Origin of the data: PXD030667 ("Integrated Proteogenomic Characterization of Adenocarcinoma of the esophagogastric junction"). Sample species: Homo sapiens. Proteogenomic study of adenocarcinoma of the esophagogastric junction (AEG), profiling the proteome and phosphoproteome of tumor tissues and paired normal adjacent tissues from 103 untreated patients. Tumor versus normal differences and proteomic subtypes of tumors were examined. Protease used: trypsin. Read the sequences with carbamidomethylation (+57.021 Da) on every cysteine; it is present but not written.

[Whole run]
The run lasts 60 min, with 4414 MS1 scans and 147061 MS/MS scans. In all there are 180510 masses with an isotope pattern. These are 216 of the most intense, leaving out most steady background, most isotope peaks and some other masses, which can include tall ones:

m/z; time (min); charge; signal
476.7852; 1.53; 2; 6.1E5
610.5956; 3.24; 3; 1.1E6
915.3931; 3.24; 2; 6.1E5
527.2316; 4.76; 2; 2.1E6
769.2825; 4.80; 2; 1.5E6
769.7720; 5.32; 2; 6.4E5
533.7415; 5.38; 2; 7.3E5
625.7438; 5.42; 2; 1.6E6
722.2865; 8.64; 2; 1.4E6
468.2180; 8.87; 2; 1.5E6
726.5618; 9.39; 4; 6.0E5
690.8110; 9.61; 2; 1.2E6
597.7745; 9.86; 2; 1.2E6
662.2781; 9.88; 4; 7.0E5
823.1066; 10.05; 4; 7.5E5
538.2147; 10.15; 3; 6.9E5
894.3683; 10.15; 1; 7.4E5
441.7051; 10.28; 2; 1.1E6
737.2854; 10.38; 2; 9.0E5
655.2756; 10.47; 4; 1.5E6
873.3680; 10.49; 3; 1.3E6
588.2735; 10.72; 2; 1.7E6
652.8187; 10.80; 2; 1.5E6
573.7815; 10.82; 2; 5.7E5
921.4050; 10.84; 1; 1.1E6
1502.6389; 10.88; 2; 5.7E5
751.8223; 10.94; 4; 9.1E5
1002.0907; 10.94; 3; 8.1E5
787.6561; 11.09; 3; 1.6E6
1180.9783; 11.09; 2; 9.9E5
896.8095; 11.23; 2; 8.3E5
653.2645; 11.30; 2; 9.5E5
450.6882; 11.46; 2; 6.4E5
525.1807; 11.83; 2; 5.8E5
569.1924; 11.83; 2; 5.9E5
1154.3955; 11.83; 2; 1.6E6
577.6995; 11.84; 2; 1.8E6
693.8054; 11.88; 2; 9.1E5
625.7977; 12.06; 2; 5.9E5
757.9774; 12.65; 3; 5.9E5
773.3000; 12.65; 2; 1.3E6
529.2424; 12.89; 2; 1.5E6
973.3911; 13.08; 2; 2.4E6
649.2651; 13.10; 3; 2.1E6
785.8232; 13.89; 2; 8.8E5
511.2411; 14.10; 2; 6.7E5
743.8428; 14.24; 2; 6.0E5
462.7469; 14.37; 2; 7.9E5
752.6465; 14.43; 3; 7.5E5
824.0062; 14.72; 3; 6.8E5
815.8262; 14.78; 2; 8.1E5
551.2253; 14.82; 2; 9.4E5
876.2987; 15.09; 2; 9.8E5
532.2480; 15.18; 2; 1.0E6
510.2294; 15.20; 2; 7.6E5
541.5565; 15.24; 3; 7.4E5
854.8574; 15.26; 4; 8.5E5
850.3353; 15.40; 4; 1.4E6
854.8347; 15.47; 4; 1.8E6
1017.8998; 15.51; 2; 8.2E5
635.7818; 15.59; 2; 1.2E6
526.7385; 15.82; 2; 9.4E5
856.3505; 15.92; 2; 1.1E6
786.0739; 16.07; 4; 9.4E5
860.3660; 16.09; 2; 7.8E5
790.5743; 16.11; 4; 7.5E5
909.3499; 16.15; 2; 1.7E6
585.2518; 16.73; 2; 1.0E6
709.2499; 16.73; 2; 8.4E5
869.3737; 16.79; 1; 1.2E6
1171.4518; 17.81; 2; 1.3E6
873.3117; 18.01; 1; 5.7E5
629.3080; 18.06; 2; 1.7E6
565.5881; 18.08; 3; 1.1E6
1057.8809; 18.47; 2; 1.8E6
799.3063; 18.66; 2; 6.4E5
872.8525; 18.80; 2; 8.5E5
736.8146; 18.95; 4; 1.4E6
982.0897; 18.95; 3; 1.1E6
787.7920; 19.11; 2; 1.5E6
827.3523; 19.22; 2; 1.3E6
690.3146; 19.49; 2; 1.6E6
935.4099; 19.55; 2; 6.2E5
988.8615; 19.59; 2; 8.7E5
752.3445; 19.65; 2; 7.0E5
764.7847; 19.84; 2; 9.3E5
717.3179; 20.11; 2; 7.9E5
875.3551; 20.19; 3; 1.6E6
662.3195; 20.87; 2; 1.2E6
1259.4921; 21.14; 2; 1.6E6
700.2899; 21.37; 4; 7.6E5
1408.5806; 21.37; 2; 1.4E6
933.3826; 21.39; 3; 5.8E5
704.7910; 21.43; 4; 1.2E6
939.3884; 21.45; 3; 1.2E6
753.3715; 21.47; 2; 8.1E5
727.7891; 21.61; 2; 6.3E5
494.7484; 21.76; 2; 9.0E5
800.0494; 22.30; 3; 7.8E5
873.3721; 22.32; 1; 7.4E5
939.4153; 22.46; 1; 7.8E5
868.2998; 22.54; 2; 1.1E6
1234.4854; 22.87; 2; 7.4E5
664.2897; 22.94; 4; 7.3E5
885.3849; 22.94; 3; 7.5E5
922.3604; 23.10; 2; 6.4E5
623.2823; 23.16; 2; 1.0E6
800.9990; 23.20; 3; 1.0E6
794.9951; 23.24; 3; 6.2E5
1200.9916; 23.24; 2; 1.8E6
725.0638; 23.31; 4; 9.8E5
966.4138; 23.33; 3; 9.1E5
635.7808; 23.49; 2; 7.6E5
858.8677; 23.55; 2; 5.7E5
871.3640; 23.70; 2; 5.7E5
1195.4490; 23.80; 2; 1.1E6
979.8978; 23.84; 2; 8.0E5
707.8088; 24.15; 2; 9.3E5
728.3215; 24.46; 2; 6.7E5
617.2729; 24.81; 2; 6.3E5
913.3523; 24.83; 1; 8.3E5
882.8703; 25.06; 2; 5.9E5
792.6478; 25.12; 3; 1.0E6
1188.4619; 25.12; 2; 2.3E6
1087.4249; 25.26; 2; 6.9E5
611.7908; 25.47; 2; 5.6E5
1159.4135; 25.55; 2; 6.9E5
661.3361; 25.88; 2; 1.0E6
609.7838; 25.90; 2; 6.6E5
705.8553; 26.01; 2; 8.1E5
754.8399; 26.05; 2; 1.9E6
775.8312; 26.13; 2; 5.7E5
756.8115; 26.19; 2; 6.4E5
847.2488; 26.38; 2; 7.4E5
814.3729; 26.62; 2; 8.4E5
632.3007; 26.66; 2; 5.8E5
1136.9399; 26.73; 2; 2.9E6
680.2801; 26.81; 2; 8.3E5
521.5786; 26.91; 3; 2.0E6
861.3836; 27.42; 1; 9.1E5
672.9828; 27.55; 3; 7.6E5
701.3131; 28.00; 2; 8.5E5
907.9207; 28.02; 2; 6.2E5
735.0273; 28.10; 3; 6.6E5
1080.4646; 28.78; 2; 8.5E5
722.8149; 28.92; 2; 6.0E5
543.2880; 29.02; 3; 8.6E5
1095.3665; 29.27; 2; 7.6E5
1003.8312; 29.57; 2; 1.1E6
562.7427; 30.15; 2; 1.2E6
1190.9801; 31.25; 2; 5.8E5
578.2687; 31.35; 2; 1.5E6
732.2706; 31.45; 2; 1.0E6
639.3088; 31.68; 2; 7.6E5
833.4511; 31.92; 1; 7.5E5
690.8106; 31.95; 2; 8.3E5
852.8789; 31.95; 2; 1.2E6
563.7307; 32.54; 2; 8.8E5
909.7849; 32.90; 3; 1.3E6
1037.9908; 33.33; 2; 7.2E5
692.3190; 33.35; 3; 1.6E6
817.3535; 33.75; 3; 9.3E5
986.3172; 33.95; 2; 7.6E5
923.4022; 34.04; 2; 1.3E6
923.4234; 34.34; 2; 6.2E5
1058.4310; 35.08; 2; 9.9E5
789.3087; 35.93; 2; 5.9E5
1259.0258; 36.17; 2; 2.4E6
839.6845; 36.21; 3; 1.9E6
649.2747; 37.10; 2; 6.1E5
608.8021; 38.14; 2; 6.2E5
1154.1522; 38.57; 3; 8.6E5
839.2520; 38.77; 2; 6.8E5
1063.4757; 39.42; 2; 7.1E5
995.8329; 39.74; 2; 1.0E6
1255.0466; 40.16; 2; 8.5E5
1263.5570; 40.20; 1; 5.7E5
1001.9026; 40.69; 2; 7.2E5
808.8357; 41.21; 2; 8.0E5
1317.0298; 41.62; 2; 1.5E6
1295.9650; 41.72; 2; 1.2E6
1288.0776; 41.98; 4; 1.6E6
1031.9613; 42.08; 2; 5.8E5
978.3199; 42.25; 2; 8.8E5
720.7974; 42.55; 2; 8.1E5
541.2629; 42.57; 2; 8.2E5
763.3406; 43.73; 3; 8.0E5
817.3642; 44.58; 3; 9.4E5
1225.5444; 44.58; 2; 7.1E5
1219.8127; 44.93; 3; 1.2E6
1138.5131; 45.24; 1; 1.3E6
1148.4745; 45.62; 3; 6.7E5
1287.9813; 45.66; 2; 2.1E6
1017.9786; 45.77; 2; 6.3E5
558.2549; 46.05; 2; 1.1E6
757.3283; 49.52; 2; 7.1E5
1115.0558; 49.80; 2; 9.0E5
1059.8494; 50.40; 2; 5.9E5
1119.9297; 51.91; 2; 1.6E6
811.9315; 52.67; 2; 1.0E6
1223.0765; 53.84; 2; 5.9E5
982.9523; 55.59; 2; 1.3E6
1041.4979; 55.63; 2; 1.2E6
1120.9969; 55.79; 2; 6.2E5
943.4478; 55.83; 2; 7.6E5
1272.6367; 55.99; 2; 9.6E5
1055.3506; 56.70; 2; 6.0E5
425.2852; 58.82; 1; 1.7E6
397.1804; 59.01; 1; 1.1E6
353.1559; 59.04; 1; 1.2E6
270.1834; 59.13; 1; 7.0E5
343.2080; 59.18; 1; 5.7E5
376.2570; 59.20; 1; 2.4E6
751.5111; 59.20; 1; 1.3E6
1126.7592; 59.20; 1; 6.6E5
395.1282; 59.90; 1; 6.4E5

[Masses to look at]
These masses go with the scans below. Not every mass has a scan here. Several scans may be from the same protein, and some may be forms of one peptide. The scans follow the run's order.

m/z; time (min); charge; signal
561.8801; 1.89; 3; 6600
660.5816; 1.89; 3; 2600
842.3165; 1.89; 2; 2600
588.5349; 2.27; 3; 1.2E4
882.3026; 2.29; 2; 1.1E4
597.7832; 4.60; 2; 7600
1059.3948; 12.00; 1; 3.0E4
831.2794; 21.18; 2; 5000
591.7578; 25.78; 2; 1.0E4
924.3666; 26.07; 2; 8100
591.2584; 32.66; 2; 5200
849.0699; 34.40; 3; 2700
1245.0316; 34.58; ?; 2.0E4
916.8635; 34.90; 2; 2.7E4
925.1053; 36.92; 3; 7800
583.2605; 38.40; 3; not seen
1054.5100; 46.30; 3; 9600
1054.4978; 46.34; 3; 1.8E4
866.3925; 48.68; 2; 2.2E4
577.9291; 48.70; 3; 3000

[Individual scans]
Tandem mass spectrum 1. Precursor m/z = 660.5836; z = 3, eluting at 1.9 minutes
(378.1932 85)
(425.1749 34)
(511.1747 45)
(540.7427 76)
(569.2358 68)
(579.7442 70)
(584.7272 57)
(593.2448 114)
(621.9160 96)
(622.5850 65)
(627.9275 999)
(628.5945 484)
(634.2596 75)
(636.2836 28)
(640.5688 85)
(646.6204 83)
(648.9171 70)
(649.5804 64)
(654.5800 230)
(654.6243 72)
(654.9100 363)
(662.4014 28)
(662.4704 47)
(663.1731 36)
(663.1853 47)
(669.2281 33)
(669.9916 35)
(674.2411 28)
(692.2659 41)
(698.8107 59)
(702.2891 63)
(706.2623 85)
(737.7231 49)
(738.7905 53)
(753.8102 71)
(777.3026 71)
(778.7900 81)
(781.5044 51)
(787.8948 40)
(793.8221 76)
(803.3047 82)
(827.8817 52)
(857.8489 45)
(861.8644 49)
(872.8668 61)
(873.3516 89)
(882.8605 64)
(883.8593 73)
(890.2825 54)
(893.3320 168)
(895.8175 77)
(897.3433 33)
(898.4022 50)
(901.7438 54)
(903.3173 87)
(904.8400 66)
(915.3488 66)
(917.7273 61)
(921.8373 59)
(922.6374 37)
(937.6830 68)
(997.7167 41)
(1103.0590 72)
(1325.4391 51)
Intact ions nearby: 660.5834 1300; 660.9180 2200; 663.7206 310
Interpreted peaks:
y5	593.2448
y9(2+)	584.7272
y12(2+)	706.2623
y16(2+)	893.3320
y17(2+)	921.8373
b4	425.1749
b6	569.2358
b17(2+)	903.3173
y7-H3PO4	777.3026
y11-NH3(2+)	669.2281
y15-H3PO4(2+)	793.8221
y17-H3PO4(2+)	872.8668
prec-H3PO4(3+)	627.9275
prec-H2O(3+)	654.5800
prec-NH3(3+)	654.9100
Interpretation: HGTEGSGGERHS(+79.97)DTDSDR (highly likely)
From: Translocation protein SEC62 (SEC62, Q99442)

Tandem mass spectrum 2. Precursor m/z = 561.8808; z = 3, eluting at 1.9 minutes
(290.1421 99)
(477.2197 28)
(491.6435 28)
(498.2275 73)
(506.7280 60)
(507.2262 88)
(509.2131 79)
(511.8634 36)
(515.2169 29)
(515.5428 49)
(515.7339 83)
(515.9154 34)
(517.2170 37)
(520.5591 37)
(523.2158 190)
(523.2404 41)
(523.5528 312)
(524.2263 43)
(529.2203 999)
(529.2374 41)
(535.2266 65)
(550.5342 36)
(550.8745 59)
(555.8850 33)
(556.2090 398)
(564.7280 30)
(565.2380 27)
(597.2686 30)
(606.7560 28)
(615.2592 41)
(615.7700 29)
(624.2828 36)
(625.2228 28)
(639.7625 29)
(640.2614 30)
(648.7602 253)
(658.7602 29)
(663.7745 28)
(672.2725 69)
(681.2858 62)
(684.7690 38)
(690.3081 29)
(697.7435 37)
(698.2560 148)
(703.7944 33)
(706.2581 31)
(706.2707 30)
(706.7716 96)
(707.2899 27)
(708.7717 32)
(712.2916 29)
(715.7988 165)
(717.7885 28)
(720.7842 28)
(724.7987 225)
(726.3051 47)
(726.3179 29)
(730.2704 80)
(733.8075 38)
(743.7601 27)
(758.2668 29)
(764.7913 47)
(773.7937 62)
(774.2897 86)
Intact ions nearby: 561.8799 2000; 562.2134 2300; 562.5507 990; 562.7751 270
Interpreted peaks:
y2	290.1421
y5	690.3081
y8(2+)	564.7280
y11(2+)	730.2704
y12(2+)	773.7937
b5	556.2090
b11(2+)	697.7435
y8-H3PO4(2+)	515.7339
y11-H3PO4(2+)	681.2858
y12-H3PO4(2+)	724.7987
y12-H2O(2+)	764.7913
b6-H3PO4	625.2228
b11-H3PO4(2+)	648.7602
b12-H3PO4(2+)	706.2707
prec-H3PO4(3+)	529.2203
prec-H2O(3+)	555.8850
y12(2+) iso1	774.2897
Interpretation: HSDTDS(+79.97)DRREDDR (almost certain)
From: Translocation protein SEC62 (SEC62, Q99442)

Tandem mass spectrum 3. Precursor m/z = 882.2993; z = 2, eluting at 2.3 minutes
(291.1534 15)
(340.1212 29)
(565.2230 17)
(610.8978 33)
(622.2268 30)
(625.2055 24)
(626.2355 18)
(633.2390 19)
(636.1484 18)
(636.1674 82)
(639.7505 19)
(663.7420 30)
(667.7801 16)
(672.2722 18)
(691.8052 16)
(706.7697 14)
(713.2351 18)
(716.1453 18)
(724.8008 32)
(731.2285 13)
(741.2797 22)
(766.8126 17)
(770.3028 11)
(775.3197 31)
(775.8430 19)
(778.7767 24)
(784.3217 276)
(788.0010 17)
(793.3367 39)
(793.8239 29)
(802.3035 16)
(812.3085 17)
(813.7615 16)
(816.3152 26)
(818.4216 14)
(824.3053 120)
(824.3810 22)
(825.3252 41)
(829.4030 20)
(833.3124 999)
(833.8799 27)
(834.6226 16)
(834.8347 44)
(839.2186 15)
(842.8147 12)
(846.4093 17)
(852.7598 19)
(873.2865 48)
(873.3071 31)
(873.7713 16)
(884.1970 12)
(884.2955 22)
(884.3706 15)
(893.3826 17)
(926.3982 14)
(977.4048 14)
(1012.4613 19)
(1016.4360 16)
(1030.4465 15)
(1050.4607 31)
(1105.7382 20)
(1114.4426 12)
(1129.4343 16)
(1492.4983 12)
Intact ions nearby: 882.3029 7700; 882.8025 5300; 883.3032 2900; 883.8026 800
Interpreted peaks:
y6	846.4093
y9(2+)	622.2268
y12(2+)	813.7615
b3	340.1212
b5	636.1674
y6-NH3	829.4030
y8-H3PO4	1030.4465
y10-H3PO4(2+)	663.7420
prec-H3PO4(2+)	833.3124
prec-H2O(2+)	873.3071
prec-NH3(2+)	873.7713
Interpretation: HSDT(+79.97)DS(+79.97)DRREDDR (more likely than not); or HS(+79.97)DTDS(+79.97)DRREDDR (less likely)
These differ only in where the modification sits.
From: Translocation protein SEC62 (SEC62, Q99442)

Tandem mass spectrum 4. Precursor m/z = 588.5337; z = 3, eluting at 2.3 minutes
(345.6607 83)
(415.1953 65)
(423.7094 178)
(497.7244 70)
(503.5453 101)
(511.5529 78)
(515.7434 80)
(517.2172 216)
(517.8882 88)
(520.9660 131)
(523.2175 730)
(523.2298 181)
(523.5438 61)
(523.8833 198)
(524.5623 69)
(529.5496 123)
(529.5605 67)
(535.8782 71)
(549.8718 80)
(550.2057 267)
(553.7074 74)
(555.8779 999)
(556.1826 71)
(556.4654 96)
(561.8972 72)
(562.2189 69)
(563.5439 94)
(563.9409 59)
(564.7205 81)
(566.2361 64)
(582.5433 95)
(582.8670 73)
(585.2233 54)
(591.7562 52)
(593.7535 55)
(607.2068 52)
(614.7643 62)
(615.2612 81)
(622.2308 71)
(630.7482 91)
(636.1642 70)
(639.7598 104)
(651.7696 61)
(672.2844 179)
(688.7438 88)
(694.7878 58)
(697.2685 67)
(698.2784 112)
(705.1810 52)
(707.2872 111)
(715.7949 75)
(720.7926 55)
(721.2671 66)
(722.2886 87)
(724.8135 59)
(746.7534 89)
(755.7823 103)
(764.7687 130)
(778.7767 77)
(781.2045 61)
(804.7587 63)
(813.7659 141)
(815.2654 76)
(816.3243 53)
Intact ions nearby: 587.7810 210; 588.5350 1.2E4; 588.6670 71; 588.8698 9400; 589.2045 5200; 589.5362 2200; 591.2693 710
Against scan 2, the neutral mass is about 79.96 Da heavier. The peaks in common include scan 2's y8(2+). Moved by the same mass, divided by the ion's charge: that scan's b5 to 636.1642, y12(2+) to 813.7659.
Interpreted peaks:
y5(2+)	345.6607
y6(2+)	423.7094
y8(2+)	564.7205
y9(2+)	622.2308
y12(2+)	813.7659
b5	636.1642
y6-NH3(2+)	415.1953
y8-H3PO4(2+)	515.7434
y11-H2O(2+)	721.2671
y12-H3PO4(2+)	764.7687
y12-H2O(2+)	804.7587
b6-H3PO4	705.1810
b11-H3PO4(2+)	688.7438
prec-H3PO4(3+)	555.8779
prec-H2O(3+)	582.5433
prec-NH3(3+)	582.8670
Interpretation: HS(+79.97)DTDS(+79.97)DRREDDR (about even); or HSDT(+79.97)DS(+79.97)DRREDDR (about even)
These differ only in where the modification sits.
From: Translocation protein SEC62 (SEC62, Q99442)

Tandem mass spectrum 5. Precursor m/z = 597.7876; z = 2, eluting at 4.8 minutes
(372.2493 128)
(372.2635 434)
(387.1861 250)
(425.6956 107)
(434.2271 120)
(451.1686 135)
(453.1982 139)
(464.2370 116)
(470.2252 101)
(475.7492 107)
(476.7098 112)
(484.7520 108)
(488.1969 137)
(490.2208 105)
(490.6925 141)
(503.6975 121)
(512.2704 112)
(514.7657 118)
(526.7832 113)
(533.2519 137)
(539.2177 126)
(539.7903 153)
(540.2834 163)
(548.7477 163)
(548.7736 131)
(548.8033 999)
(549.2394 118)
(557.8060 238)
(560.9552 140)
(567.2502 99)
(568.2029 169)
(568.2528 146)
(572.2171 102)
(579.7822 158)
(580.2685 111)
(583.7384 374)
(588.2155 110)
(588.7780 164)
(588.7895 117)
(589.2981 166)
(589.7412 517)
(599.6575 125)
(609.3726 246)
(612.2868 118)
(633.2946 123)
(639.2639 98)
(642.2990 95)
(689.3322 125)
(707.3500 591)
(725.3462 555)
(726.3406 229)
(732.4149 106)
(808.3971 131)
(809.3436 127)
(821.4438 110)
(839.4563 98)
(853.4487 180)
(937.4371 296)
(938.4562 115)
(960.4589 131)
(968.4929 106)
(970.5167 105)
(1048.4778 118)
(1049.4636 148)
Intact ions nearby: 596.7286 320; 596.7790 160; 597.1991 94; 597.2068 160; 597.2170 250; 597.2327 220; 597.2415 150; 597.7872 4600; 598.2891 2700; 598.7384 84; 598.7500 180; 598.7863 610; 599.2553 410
Interpreted peaks:
y3	372.2635
y6	707.3500
y7	808.3971
y8	937.4371
b3	387.1861
b6	642.2990
b9	1048.4778
y6-H3PO4	609.3726
y6-H2O	689.3322
y8-H3PO4	839.4563
y9-H3PO4	968.4929
y9-NH3	1049.4636
y9-H3PO4(2+)	484.7520
b4-H2O	470.2252
b5-NH3	568.2528
b7-H3PO4	725.3462
b9-H3PO4(2+)	475.7492
prec-H3PO4(2+)	548.8033
prec-H2O(2+)	588.7895
Interpretation: KEETPGT(+79.97)PKK (almost certain)
From: Translocation protein SEC62 (SEC62, Q99442)

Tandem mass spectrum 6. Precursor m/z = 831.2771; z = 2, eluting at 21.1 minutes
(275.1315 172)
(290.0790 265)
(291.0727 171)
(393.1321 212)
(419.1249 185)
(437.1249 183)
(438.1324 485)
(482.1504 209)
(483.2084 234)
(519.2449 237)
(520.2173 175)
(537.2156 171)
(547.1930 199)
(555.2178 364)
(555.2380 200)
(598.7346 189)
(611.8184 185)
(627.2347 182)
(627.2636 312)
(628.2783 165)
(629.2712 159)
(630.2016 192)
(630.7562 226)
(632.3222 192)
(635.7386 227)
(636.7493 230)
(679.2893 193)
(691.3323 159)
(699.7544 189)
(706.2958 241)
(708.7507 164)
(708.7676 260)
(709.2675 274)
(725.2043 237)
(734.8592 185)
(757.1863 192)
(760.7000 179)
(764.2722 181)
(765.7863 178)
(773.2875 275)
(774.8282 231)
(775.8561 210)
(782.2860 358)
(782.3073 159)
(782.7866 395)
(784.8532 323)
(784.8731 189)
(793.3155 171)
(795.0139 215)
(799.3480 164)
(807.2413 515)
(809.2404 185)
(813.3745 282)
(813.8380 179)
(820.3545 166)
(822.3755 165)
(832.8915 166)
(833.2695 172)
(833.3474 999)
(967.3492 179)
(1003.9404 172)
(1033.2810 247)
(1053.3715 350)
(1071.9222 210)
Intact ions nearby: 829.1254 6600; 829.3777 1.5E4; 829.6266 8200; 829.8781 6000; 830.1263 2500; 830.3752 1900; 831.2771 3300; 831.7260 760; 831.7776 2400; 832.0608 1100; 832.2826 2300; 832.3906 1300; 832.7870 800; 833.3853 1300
Interpreted peaks:
y8	1033.2810
b5	629.2712
b8	1053.3715
y3-H2O	419.1249
y7-H3PO4	807.2413
b4-H2O	483.2084
prec-H3PO4(2+)	782.2860
prec-H3PO4(2+) iso1	782.7866
Interpretation: EELEQQT(+79.97)DGDCEE (more likely than not)
From: Translocation protein SEC62 (SEC62, Q99442), if the peptide is right

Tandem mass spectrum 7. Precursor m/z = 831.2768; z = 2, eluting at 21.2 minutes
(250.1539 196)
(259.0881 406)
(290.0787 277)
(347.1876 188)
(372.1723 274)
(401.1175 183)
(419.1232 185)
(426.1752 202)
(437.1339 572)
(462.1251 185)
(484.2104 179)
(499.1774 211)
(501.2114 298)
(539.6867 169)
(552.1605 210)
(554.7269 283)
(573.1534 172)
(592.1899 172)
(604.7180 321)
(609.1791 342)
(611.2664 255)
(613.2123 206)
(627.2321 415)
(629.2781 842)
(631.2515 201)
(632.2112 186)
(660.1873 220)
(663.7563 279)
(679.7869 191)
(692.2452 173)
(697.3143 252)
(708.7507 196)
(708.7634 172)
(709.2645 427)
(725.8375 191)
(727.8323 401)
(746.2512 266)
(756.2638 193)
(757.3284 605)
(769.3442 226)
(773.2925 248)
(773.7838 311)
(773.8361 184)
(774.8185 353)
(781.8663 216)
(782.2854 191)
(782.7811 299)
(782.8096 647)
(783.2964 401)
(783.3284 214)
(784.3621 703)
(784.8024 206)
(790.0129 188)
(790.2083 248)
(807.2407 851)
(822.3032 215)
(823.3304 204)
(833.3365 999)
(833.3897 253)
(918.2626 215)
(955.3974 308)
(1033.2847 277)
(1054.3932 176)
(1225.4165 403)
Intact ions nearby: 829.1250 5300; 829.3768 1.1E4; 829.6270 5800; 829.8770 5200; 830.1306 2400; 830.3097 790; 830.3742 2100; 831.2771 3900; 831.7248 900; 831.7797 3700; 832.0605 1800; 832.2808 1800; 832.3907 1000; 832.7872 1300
Interpreted peaks:
y3	437.1339
y4	552.1605
y5	609.1791
y8	1033.2847
b2	259.0881
b3	372.1723
b4	501.2114
b5	629.2781
b6	757.3284
b10	1225.4165
y3-H2O	419.1232
y7-H3PO4	807.2407
b5-H2O	611.2664
b8-H3PO4	955.3974
prec-H3PO4(2+)	782.2854
int GDCE	462.1251
prec-H3PO4(2+) iso1	782.7811
Interpretation: EELEQQT(+79.97)DGDCEE (almost certain)
From: Translocation protein SEC62 (SEC62, Q99442)

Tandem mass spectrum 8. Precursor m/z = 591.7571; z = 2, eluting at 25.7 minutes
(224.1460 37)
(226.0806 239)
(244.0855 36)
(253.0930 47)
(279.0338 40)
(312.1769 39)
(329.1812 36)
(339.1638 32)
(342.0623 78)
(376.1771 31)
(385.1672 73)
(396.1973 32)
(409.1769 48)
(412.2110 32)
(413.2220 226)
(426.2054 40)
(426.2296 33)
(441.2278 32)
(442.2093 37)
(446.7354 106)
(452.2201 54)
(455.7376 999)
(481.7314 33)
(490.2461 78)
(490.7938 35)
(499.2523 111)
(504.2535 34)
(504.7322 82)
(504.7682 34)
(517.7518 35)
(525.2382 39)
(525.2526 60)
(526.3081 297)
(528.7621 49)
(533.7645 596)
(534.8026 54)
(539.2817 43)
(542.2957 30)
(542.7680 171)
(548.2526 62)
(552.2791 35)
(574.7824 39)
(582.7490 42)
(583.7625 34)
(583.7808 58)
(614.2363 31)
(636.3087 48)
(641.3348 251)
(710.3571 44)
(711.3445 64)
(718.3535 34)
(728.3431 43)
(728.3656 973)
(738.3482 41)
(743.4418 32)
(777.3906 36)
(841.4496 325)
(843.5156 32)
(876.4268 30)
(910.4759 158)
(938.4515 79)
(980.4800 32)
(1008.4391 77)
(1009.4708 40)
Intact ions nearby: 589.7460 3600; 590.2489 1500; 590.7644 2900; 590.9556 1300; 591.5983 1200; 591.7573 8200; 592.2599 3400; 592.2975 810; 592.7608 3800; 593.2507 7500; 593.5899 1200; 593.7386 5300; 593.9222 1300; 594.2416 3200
Interpreted peaks:
y2	312.1769
y3	413.2220
y4	526.3081
y5	641.3348
y6	728.3656
y7	841.4496
y8	1008.4391
y8(2+)	504.7322
y3-NH3	396.1973
y6-H2O	710.3571
y6-NH3	711.3445
y8-H3PO4	910.4759
y8-H3PO4(2+)	455.7376
y9-H3PO4(2+)	499.2523
prec-H3PO4(2+)	542.7680
prec-H2O(2+)	582.7490
Interpretation: SSS(+79.97)LSDLTHR (almost certain)
From: Early estrogen-induced gene 1 protein (EEIG1, Q5T9C2)

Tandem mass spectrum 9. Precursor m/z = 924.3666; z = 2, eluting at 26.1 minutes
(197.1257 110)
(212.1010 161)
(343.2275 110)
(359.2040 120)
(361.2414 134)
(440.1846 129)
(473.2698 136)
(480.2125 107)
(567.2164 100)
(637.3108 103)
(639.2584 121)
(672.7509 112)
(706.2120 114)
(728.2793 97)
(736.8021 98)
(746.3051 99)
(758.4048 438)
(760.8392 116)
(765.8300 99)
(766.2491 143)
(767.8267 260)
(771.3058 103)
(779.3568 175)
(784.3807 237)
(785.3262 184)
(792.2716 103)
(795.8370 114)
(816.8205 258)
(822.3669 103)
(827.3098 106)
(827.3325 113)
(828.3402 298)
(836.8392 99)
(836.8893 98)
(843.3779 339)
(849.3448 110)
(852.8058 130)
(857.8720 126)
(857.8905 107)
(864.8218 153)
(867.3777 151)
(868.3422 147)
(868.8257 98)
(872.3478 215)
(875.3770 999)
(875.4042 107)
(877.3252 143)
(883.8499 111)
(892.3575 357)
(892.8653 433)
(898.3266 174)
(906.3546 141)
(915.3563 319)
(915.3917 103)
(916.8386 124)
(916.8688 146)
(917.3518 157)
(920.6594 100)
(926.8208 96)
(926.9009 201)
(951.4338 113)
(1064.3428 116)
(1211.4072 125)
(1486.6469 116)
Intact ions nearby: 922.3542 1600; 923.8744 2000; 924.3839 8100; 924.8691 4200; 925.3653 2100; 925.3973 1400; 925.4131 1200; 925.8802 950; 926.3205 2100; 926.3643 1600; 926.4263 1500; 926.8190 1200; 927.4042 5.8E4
Interpreted peaks:
y3	361.2414
y5	637.3108
y6	784.3807
y14(2+)	816.8205
b4	440.1846
b10	1064.3428
b11	1211.4072
y3-H2O	343.2275
y14-H3PO4(2+)	767.8267
y15-NH3(2+)	872.3478
b14-NH3(2+)	792.2716
prec-H3PO4(2+)	875.3770
prec-CH4SO(2+)	892.3575
prec-H2O(2+)	915.3563
prec-CH4SO(2+) iso1	892.8653
Interpretation: SQHSS(+79.97)GNGNDFEM(+15.99)ITK (highly likely)
From: Translocation protein SEC62 (SEC62, Q99442)

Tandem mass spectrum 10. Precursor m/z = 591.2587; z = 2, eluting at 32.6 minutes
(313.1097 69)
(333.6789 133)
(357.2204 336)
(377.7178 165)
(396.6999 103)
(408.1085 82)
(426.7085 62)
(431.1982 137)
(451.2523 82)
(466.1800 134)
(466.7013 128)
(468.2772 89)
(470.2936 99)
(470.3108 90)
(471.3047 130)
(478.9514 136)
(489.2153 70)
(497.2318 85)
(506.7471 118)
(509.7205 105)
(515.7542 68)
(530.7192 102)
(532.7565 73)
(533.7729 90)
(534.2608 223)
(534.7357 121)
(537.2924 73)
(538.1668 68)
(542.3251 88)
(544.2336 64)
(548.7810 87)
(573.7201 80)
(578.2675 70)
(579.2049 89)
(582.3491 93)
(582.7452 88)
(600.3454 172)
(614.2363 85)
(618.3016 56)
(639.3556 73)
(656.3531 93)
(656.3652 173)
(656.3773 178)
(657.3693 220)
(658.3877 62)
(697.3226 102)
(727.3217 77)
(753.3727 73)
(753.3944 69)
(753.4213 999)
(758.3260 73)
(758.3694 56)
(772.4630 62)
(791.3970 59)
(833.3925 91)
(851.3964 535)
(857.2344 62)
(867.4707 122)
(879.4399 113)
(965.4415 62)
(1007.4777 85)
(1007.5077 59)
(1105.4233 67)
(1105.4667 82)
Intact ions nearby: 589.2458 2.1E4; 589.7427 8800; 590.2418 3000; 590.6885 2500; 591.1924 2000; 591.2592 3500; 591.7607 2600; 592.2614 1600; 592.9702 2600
Interpreted peaks:
y5	697.3226
y7	851.3964
y8	965.4415
b6	614.2363
b7	727.3217
y3-H3PO4	357.2204
y6-H3PO4	656.3652
y7-H3PO4	753.4213
y7-H2O	833.3925
y8-H3PO4	867.4707
b3-H2O	313.1097
prec-NH3(2+)	582.7452
Interpretation: SENPGEIS(+79.97)LR (almost certain)
From: Sorting nexin-18 (SNX18, Q96RF0)

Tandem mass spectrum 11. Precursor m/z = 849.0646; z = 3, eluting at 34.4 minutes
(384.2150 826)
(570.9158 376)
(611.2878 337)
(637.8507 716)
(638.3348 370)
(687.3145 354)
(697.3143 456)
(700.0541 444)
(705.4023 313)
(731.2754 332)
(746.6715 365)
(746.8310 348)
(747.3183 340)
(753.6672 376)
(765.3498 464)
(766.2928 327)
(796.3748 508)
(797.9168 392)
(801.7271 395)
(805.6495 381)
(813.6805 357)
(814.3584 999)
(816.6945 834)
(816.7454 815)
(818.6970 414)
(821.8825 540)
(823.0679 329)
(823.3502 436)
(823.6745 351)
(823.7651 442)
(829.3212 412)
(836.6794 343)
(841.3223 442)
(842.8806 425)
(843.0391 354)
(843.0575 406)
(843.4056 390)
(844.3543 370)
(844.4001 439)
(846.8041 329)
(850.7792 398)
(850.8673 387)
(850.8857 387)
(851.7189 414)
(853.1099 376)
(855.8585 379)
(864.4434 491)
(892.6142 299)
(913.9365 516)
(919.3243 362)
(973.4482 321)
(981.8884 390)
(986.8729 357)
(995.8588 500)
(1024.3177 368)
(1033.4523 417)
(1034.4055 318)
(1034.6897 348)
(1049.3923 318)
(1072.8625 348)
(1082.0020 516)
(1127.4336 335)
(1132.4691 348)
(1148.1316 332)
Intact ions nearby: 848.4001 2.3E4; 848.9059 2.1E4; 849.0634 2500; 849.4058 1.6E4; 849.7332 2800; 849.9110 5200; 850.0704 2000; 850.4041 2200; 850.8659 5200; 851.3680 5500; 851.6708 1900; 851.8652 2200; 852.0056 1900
Interpreted peaks: none
Interpretation: none found

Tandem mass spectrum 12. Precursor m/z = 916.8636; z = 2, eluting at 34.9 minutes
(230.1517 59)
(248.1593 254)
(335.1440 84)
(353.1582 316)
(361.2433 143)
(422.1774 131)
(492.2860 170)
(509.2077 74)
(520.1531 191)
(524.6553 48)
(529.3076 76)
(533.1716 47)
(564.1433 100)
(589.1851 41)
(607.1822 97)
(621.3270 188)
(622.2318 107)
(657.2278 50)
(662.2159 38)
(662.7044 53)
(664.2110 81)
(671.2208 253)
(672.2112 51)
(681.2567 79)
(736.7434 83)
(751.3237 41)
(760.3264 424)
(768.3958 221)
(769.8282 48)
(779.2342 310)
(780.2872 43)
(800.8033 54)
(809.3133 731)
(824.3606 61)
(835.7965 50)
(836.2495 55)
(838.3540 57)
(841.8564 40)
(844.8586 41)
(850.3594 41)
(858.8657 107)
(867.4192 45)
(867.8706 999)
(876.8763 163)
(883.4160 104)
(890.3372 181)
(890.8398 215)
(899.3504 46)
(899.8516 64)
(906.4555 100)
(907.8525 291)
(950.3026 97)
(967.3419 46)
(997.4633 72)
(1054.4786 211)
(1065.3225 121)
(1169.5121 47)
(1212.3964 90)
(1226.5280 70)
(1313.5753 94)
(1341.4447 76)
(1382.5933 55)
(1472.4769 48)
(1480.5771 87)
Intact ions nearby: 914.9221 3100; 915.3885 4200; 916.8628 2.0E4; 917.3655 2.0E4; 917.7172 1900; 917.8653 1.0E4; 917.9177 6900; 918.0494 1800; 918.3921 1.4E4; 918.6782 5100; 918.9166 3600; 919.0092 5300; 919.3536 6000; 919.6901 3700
Interpreted peaks:
y2	248.1593
y3	361.2433
y4	492.2860
y5	621.3270
y6	768.3958
y7	883.4160
y8	997.4633
y9	1054.4786
y10	1169.5121
y11	1226.5280
y13	1480.5771
y14(2+)	809.3133
b3	353.1582
b5	607.1822
b6	664.2110
b7	779.2342
b8	836.2495
b9	950.3026
b10	1065.3225
b10(2+)	533.1716
b11	1212.3964
b12	1341.4447
b12(2+)	671.2208
b13	1472.4769
b13(2+)	736.7434
y2-H2O	230.1517
y13-H3PO4	1382.5933
y14-H3PO4(2+)	760.3264
y14-NH3(2+)	800.8033
y15-H3PO4(2+)	824.3606
b3-H2O	335.1440
b4-H2O	422.1774
b5-H3PO4	509.2077
b5-H2O	589.1851
b7-H3PO4	681.2567
b10-H3PO4	967.3419
b10-NH3(2+)	524.6553
b12-H3PO4(2+)	622.2318
b12-H2O(2+)	662.2159
b12-NH3(2+)	662.7044
prec-H3PO4(2+)	867.8706
prec-H2O(2+)	907.8525
int QHSS(+79.97)	520.1531
Interpretation: SQHSS(+79.97)GN(+0.98)GNDFEMITK (highly likely)
From: Translocation protein SEC62 (SEC62, Q99442)

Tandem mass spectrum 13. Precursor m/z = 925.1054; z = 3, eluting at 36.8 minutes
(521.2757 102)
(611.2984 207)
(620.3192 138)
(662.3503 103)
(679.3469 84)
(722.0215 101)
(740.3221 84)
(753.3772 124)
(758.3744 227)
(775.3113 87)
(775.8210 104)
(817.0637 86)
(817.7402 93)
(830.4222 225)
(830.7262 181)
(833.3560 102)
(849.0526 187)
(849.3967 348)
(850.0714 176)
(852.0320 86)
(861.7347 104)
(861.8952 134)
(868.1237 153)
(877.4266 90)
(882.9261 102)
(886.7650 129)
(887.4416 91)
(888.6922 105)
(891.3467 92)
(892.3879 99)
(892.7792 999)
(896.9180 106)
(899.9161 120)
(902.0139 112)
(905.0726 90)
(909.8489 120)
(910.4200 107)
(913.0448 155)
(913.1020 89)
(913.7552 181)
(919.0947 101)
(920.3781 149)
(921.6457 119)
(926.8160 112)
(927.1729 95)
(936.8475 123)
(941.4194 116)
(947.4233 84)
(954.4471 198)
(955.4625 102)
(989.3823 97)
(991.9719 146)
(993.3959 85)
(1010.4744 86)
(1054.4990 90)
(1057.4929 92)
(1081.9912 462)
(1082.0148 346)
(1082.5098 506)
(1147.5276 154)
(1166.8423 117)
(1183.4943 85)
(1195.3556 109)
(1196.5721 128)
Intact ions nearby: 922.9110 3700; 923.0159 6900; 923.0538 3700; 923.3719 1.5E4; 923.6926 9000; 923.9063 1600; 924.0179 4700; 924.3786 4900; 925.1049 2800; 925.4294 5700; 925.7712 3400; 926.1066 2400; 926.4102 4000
Interpreted peaks: none
Interpretation: no reliable match

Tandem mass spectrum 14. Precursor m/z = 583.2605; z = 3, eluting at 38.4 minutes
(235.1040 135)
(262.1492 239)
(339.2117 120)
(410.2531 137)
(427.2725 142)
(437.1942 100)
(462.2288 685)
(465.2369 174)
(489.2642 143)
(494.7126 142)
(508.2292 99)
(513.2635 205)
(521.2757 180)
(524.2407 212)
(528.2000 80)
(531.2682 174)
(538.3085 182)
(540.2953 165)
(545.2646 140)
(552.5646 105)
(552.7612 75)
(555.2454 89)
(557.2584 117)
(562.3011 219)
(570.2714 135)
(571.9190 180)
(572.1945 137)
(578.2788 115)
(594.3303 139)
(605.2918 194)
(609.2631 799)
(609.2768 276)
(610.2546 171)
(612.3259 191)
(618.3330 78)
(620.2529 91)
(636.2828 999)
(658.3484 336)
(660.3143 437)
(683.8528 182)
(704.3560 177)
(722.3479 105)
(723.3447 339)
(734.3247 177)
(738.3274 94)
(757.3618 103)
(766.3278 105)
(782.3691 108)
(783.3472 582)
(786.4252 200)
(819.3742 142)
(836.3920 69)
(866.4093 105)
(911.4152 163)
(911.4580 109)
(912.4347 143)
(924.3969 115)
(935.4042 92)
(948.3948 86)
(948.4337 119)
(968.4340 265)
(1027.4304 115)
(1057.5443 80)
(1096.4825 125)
Interpreted peaks:
y2	262.1492
y4	462.2288
y5	609.2631
y6	722.3479
y7	836.3920
b3	437.1942
b4	508.2292
b5	636.2828
b6	783.3472
b9(2+)	570.2714
y5-CH4SO	545.2646
y6-CH4SO	658.3484
y7-NH3	819.3742
y8-NH3	948.3948
b3-H3PO4	339.2117
b4-H3PO4	410.2531
b5-H3PO4	538.3085
b6-NH3	766.3278
b9-H3PO4(2+)	521.2757
Interpretation: RLS(+79.97)AQFENLM(+15.99)AESR (almost certain)
From: Syncoilin (SYNC, Q9H7C4)

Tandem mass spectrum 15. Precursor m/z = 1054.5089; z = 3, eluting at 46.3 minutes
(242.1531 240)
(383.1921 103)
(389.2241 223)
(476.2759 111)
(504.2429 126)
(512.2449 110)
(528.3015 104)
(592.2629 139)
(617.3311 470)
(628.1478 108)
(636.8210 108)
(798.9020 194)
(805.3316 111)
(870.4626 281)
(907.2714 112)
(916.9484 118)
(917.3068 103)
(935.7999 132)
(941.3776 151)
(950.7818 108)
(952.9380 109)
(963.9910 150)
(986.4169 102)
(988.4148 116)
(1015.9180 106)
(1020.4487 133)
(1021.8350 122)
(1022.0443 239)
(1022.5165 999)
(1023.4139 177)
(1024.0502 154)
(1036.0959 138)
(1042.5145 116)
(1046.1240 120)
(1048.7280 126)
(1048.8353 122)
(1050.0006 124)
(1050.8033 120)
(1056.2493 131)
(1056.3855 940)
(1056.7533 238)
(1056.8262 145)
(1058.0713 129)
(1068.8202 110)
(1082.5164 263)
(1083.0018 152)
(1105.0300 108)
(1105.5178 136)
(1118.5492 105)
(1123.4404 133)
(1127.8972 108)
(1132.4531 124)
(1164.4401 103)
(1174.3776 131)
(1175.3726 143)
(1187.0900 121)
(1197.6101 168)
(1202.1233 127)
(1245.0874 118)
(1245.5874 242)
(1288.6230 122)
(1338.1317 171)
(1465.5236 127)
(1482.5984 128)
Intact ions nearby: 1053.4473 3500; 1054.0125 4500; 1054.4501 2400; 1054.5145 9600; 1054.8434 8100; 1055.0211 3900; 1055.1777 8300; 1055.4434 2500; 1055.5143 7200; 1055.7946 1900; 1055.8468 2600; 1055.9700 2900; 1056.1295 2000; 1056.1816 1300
Interpreted peaks:
y4	476.2759
b2	242.1531
b3	389.2241
b5	617.3311
b8	870.4626
y11-NH3(2+)	636.8210
y24-H3PO4(2+)	1288.6230
prec-H3PO4(3+)	1021.8350
prec-NH3(3+)	1048.8353
Interpretation: IQFVEGPVEPGKPTS(+79.97)PEHVVYEGETVTR (less likely); or IQFVEGPVEPGKPTSPEHVVY(+79.97)EGETVTR (less likely); or IQFVEGPVEPGKPT(+79.97)SPEHVVYEGETVTR (less likely)
These differ only in where the modification sits.
From: Syncoilin (SYNC, Q9H7C4), if the peptide is right

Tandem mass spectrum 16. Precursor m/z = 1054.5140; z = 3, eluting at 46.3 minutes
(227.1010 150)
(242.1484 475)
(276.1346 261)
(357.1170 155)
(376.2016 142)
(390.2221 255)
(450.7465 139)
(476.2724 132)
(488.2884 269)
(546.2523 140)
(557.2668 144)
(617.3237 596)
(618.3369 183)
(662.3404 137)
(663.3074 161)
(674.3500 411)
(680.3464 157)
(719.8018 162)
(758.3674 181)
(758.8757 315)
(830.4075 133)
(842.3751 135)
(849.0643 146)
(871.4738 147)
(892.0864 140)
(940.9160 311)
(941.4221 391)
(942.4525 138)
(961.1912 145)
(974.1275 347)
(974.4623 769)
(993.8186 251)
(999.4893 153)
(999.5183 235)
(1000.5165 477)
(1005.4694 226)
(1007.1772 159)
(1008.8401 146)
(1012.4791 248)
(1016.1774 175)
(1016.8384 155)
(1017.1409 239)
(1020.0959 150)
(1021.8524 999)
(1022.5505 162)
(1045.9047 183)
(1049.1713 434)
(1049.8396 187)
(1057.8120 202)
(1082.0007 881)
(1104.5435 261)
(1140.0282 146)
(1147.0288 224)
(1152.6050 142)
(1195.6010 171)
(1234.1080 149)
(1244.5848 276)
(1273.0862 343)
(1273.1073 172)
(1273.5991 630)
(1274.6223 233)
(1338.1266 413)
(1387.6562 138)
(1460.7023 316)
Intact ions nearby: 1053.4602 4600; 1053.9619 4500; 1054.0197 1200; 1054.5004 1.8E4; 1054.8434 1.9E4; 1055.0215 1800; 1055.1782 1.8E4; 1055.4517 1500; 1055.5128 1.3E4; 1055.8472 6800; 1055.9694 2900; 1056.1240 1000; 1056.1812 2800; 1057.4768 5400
Interpreted peaks:
y6	662.3404
y10	1152.6050
y13(2+)	758.3674
y16(2+)	940.9160
y19(2+)	1082.0007
y22(2+)	1244.5848
y23(2+)	1273.1073
y26(2+)	1460.7023
y26(3+)	974.1275
b2	242.1484
b4	488.2884
b5	617.3237
b6	674.3500
b9	999.5183
b18(2+)	1005.4694
b20(2+)	1104.5435
y22-H3PO4(2+)	1195.6010
prec-H3PO4(3+)	1021.8524
y13(2+) iso1	758.8757
y16(2+) iso1	941.4221
y26(3+) iso1	974.4623
Interpretation: IQFVEGPVEPGKPTS(+79.97)PEHVVYEGETVTR (more likely than not); or IQFVEGPVEPGKPT(+79.97)SPEHVVYEGETVTR (less likely)
These differ only in where the modification sits.
From: Syncoilin (SYNC, Q9H7C4)

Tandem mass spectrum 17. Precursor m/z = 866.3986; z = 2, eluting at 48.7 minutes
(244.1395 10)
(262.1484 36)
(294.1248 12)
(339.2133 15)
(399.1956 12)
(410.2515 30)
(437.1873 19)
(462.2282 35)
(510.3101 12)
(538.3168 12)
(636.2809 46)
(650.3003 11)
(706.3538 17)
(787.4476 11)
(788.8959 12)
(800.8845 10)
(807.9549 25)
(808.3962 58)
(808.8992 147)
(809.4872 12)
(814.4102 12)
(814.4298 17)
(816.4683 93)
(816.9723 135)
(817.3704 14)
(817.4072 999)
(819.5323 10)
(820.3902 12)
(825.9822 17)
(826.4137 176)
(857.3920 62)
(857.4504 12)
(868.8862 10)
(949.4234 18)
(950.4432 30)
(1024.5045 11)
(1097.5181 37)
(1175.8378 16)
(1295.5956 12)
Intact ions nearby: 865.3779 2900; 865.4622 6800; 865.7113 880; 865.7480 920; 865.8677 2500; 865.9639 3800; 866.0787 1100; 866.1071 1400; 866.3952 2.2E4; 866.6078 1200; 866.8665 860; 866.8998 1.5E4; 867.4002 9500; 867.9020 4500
Relative to scan 14, the neutral mass is about 15.98 Da lighter. Shared peaks include that scan's b3, b5, y2 and y4. Shifted by that mass: scan 14's y6 to 706.3538.
Interpreted peaks:
y2	262.1484
y4	462.2282
y6	706.3538
y7	820.3902
y11	1295.5956
b3	437.1873
b5	636.2809
y2-H2O	244.1395
b3-H3PO4	339.2133
b4-H3PO4	410.2515
b7-H3PO4	814.4102
prec-H3PO4(2+)	817.4072
prec-H2O(2+)	857.3920
Interpretation: RLS(+79.97)AQFENLMAESR (almost certain)
From: Syncoilin (SYNC, Q9H7C4)

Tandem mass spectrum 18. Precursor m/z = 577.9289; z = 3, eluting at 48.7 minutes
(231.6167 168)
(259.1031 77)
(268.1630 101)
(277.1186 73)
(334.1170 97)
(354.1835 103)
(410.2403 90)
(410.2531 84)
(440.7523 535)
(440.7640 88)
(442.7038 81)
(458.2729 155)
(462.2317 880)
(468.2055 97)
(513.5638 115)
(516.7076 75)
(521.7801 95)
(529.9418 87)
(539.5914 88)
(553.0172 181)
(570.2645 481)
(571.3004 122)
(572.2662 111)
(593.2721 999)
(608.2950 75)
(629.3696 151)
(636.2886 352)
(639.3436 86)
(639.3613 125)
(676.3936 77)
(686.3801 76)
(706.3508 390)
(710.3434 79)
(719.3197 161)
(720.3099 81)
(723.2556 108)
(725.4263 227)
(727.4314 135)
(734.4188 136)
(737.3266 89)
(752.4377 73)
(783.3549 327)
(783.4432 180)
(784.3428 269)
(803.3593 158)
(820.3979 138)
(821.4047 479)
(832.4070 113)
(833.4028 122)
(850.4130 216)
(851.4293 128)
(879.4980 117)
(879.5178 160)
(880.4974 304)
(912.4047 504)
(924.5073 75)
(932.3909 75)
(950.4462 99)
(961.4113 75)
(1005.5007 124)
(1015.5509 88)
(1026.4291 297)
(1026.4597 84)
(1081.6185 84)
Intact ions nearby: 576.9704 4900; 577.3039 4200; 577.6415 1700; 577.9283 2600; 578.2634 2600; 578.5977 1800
The same neutral mass as scan 17, in a different charge state and at about the same time. Shared peaks include scan 17's b5, y4, y6 and y7.
Interpreted peaks:
y4	462.2317
y4(2+)	231.6167
y5	593.2721
y6	706.3508
y7	820.3979
b5	636.2886
b6	783.3549
b7	912.4047
b8	1026.4291
b9(2+)	570.2645
y7-NH3	803.3593
b4-H3PO4	410.2531
a5	608.2950
prec-NH3(3+)	572.2662
int FE	277.1186
Interpretation: RLS(+79.97)AQFENLMAESR (almost certain)
From: Syncoilin (SYNC, Q9H7C4)

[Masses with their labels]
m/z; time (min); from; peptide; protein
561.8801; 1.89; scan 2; HSDTDS(+79.97)DRREDDR; SEC62
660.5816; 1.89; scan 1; HGTEGSGGERHS(+79.97)DTDSDR; SEC62
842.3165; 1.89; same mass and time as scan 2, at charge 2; HSDTDS(+79.97)DRREDDR; SEC62
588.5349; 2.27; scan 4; HS(+79.97)DTDS(+79.97)DRREDDR (site uncertain); SEC62
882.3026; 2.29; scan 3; HSDT(+79.97)DS(+79.97)DRREDDR (site uncertain); SEC62
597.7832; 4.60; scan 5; KEETPGT(+79.97)PKK; SEC62
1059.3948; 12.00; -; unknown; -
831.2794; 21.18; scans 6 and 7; EELEQQT(+79.97)DGDCEE; SEC62
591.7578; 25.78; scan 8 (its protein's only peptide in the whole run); SSS(+79.97)LSDLTHR; EEIG1 (rests on one peptide)
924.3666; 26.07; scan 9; SQHSS(+79.97)GNGNDFEM(+15.99)ITK; SEC62
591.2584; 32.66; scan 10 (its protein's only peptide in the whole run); SENPGEIS(+79.97)LR; SNX18 (rests on one peptide)
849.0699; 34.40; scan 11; unknown; -
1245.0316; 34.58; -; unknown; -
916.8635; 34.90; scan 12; SQHSS(+79.97)GN(+0.98)GNDFEMITK; SEC62
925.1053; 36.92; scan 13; unknown; -
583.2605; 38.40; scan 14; RLS(+79.97)AQFENLM(+15.99)AESR; SYNC
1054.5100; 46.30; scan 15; IQFVEGPVEPGKPTS(+79.97)PEHVVYEGETVTR (only a guess); SYNC, if the peptide is right
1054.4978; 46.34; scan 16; IQFVEGPVEPGKPTS(+79.97)PEHVVYEGETVTR (site uncertain); SYNC
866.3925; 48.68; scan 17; RLS(+79.97)AQFENLMAESR; SYNC
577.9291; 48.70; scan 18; RLS(+79.97)AQFENLMAESR; SYNC

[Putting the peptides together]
- Scans 1, 2, 3, 4, 5, 7, 9 and 12: 5 peptides of Translocation protein SEC62 (SEC62, Q99442). These scans cover residues 152-161 and 330-381 of its 399 residues. Scan 6 may belong here too.
- Scans 14, 16, 17 and 18: 2 peptides of Syncoilin (SYNC, Q9H7C4). These scans cover residues 118-145 and 323-336 of its 482 residues. Scan 15 may belong here too.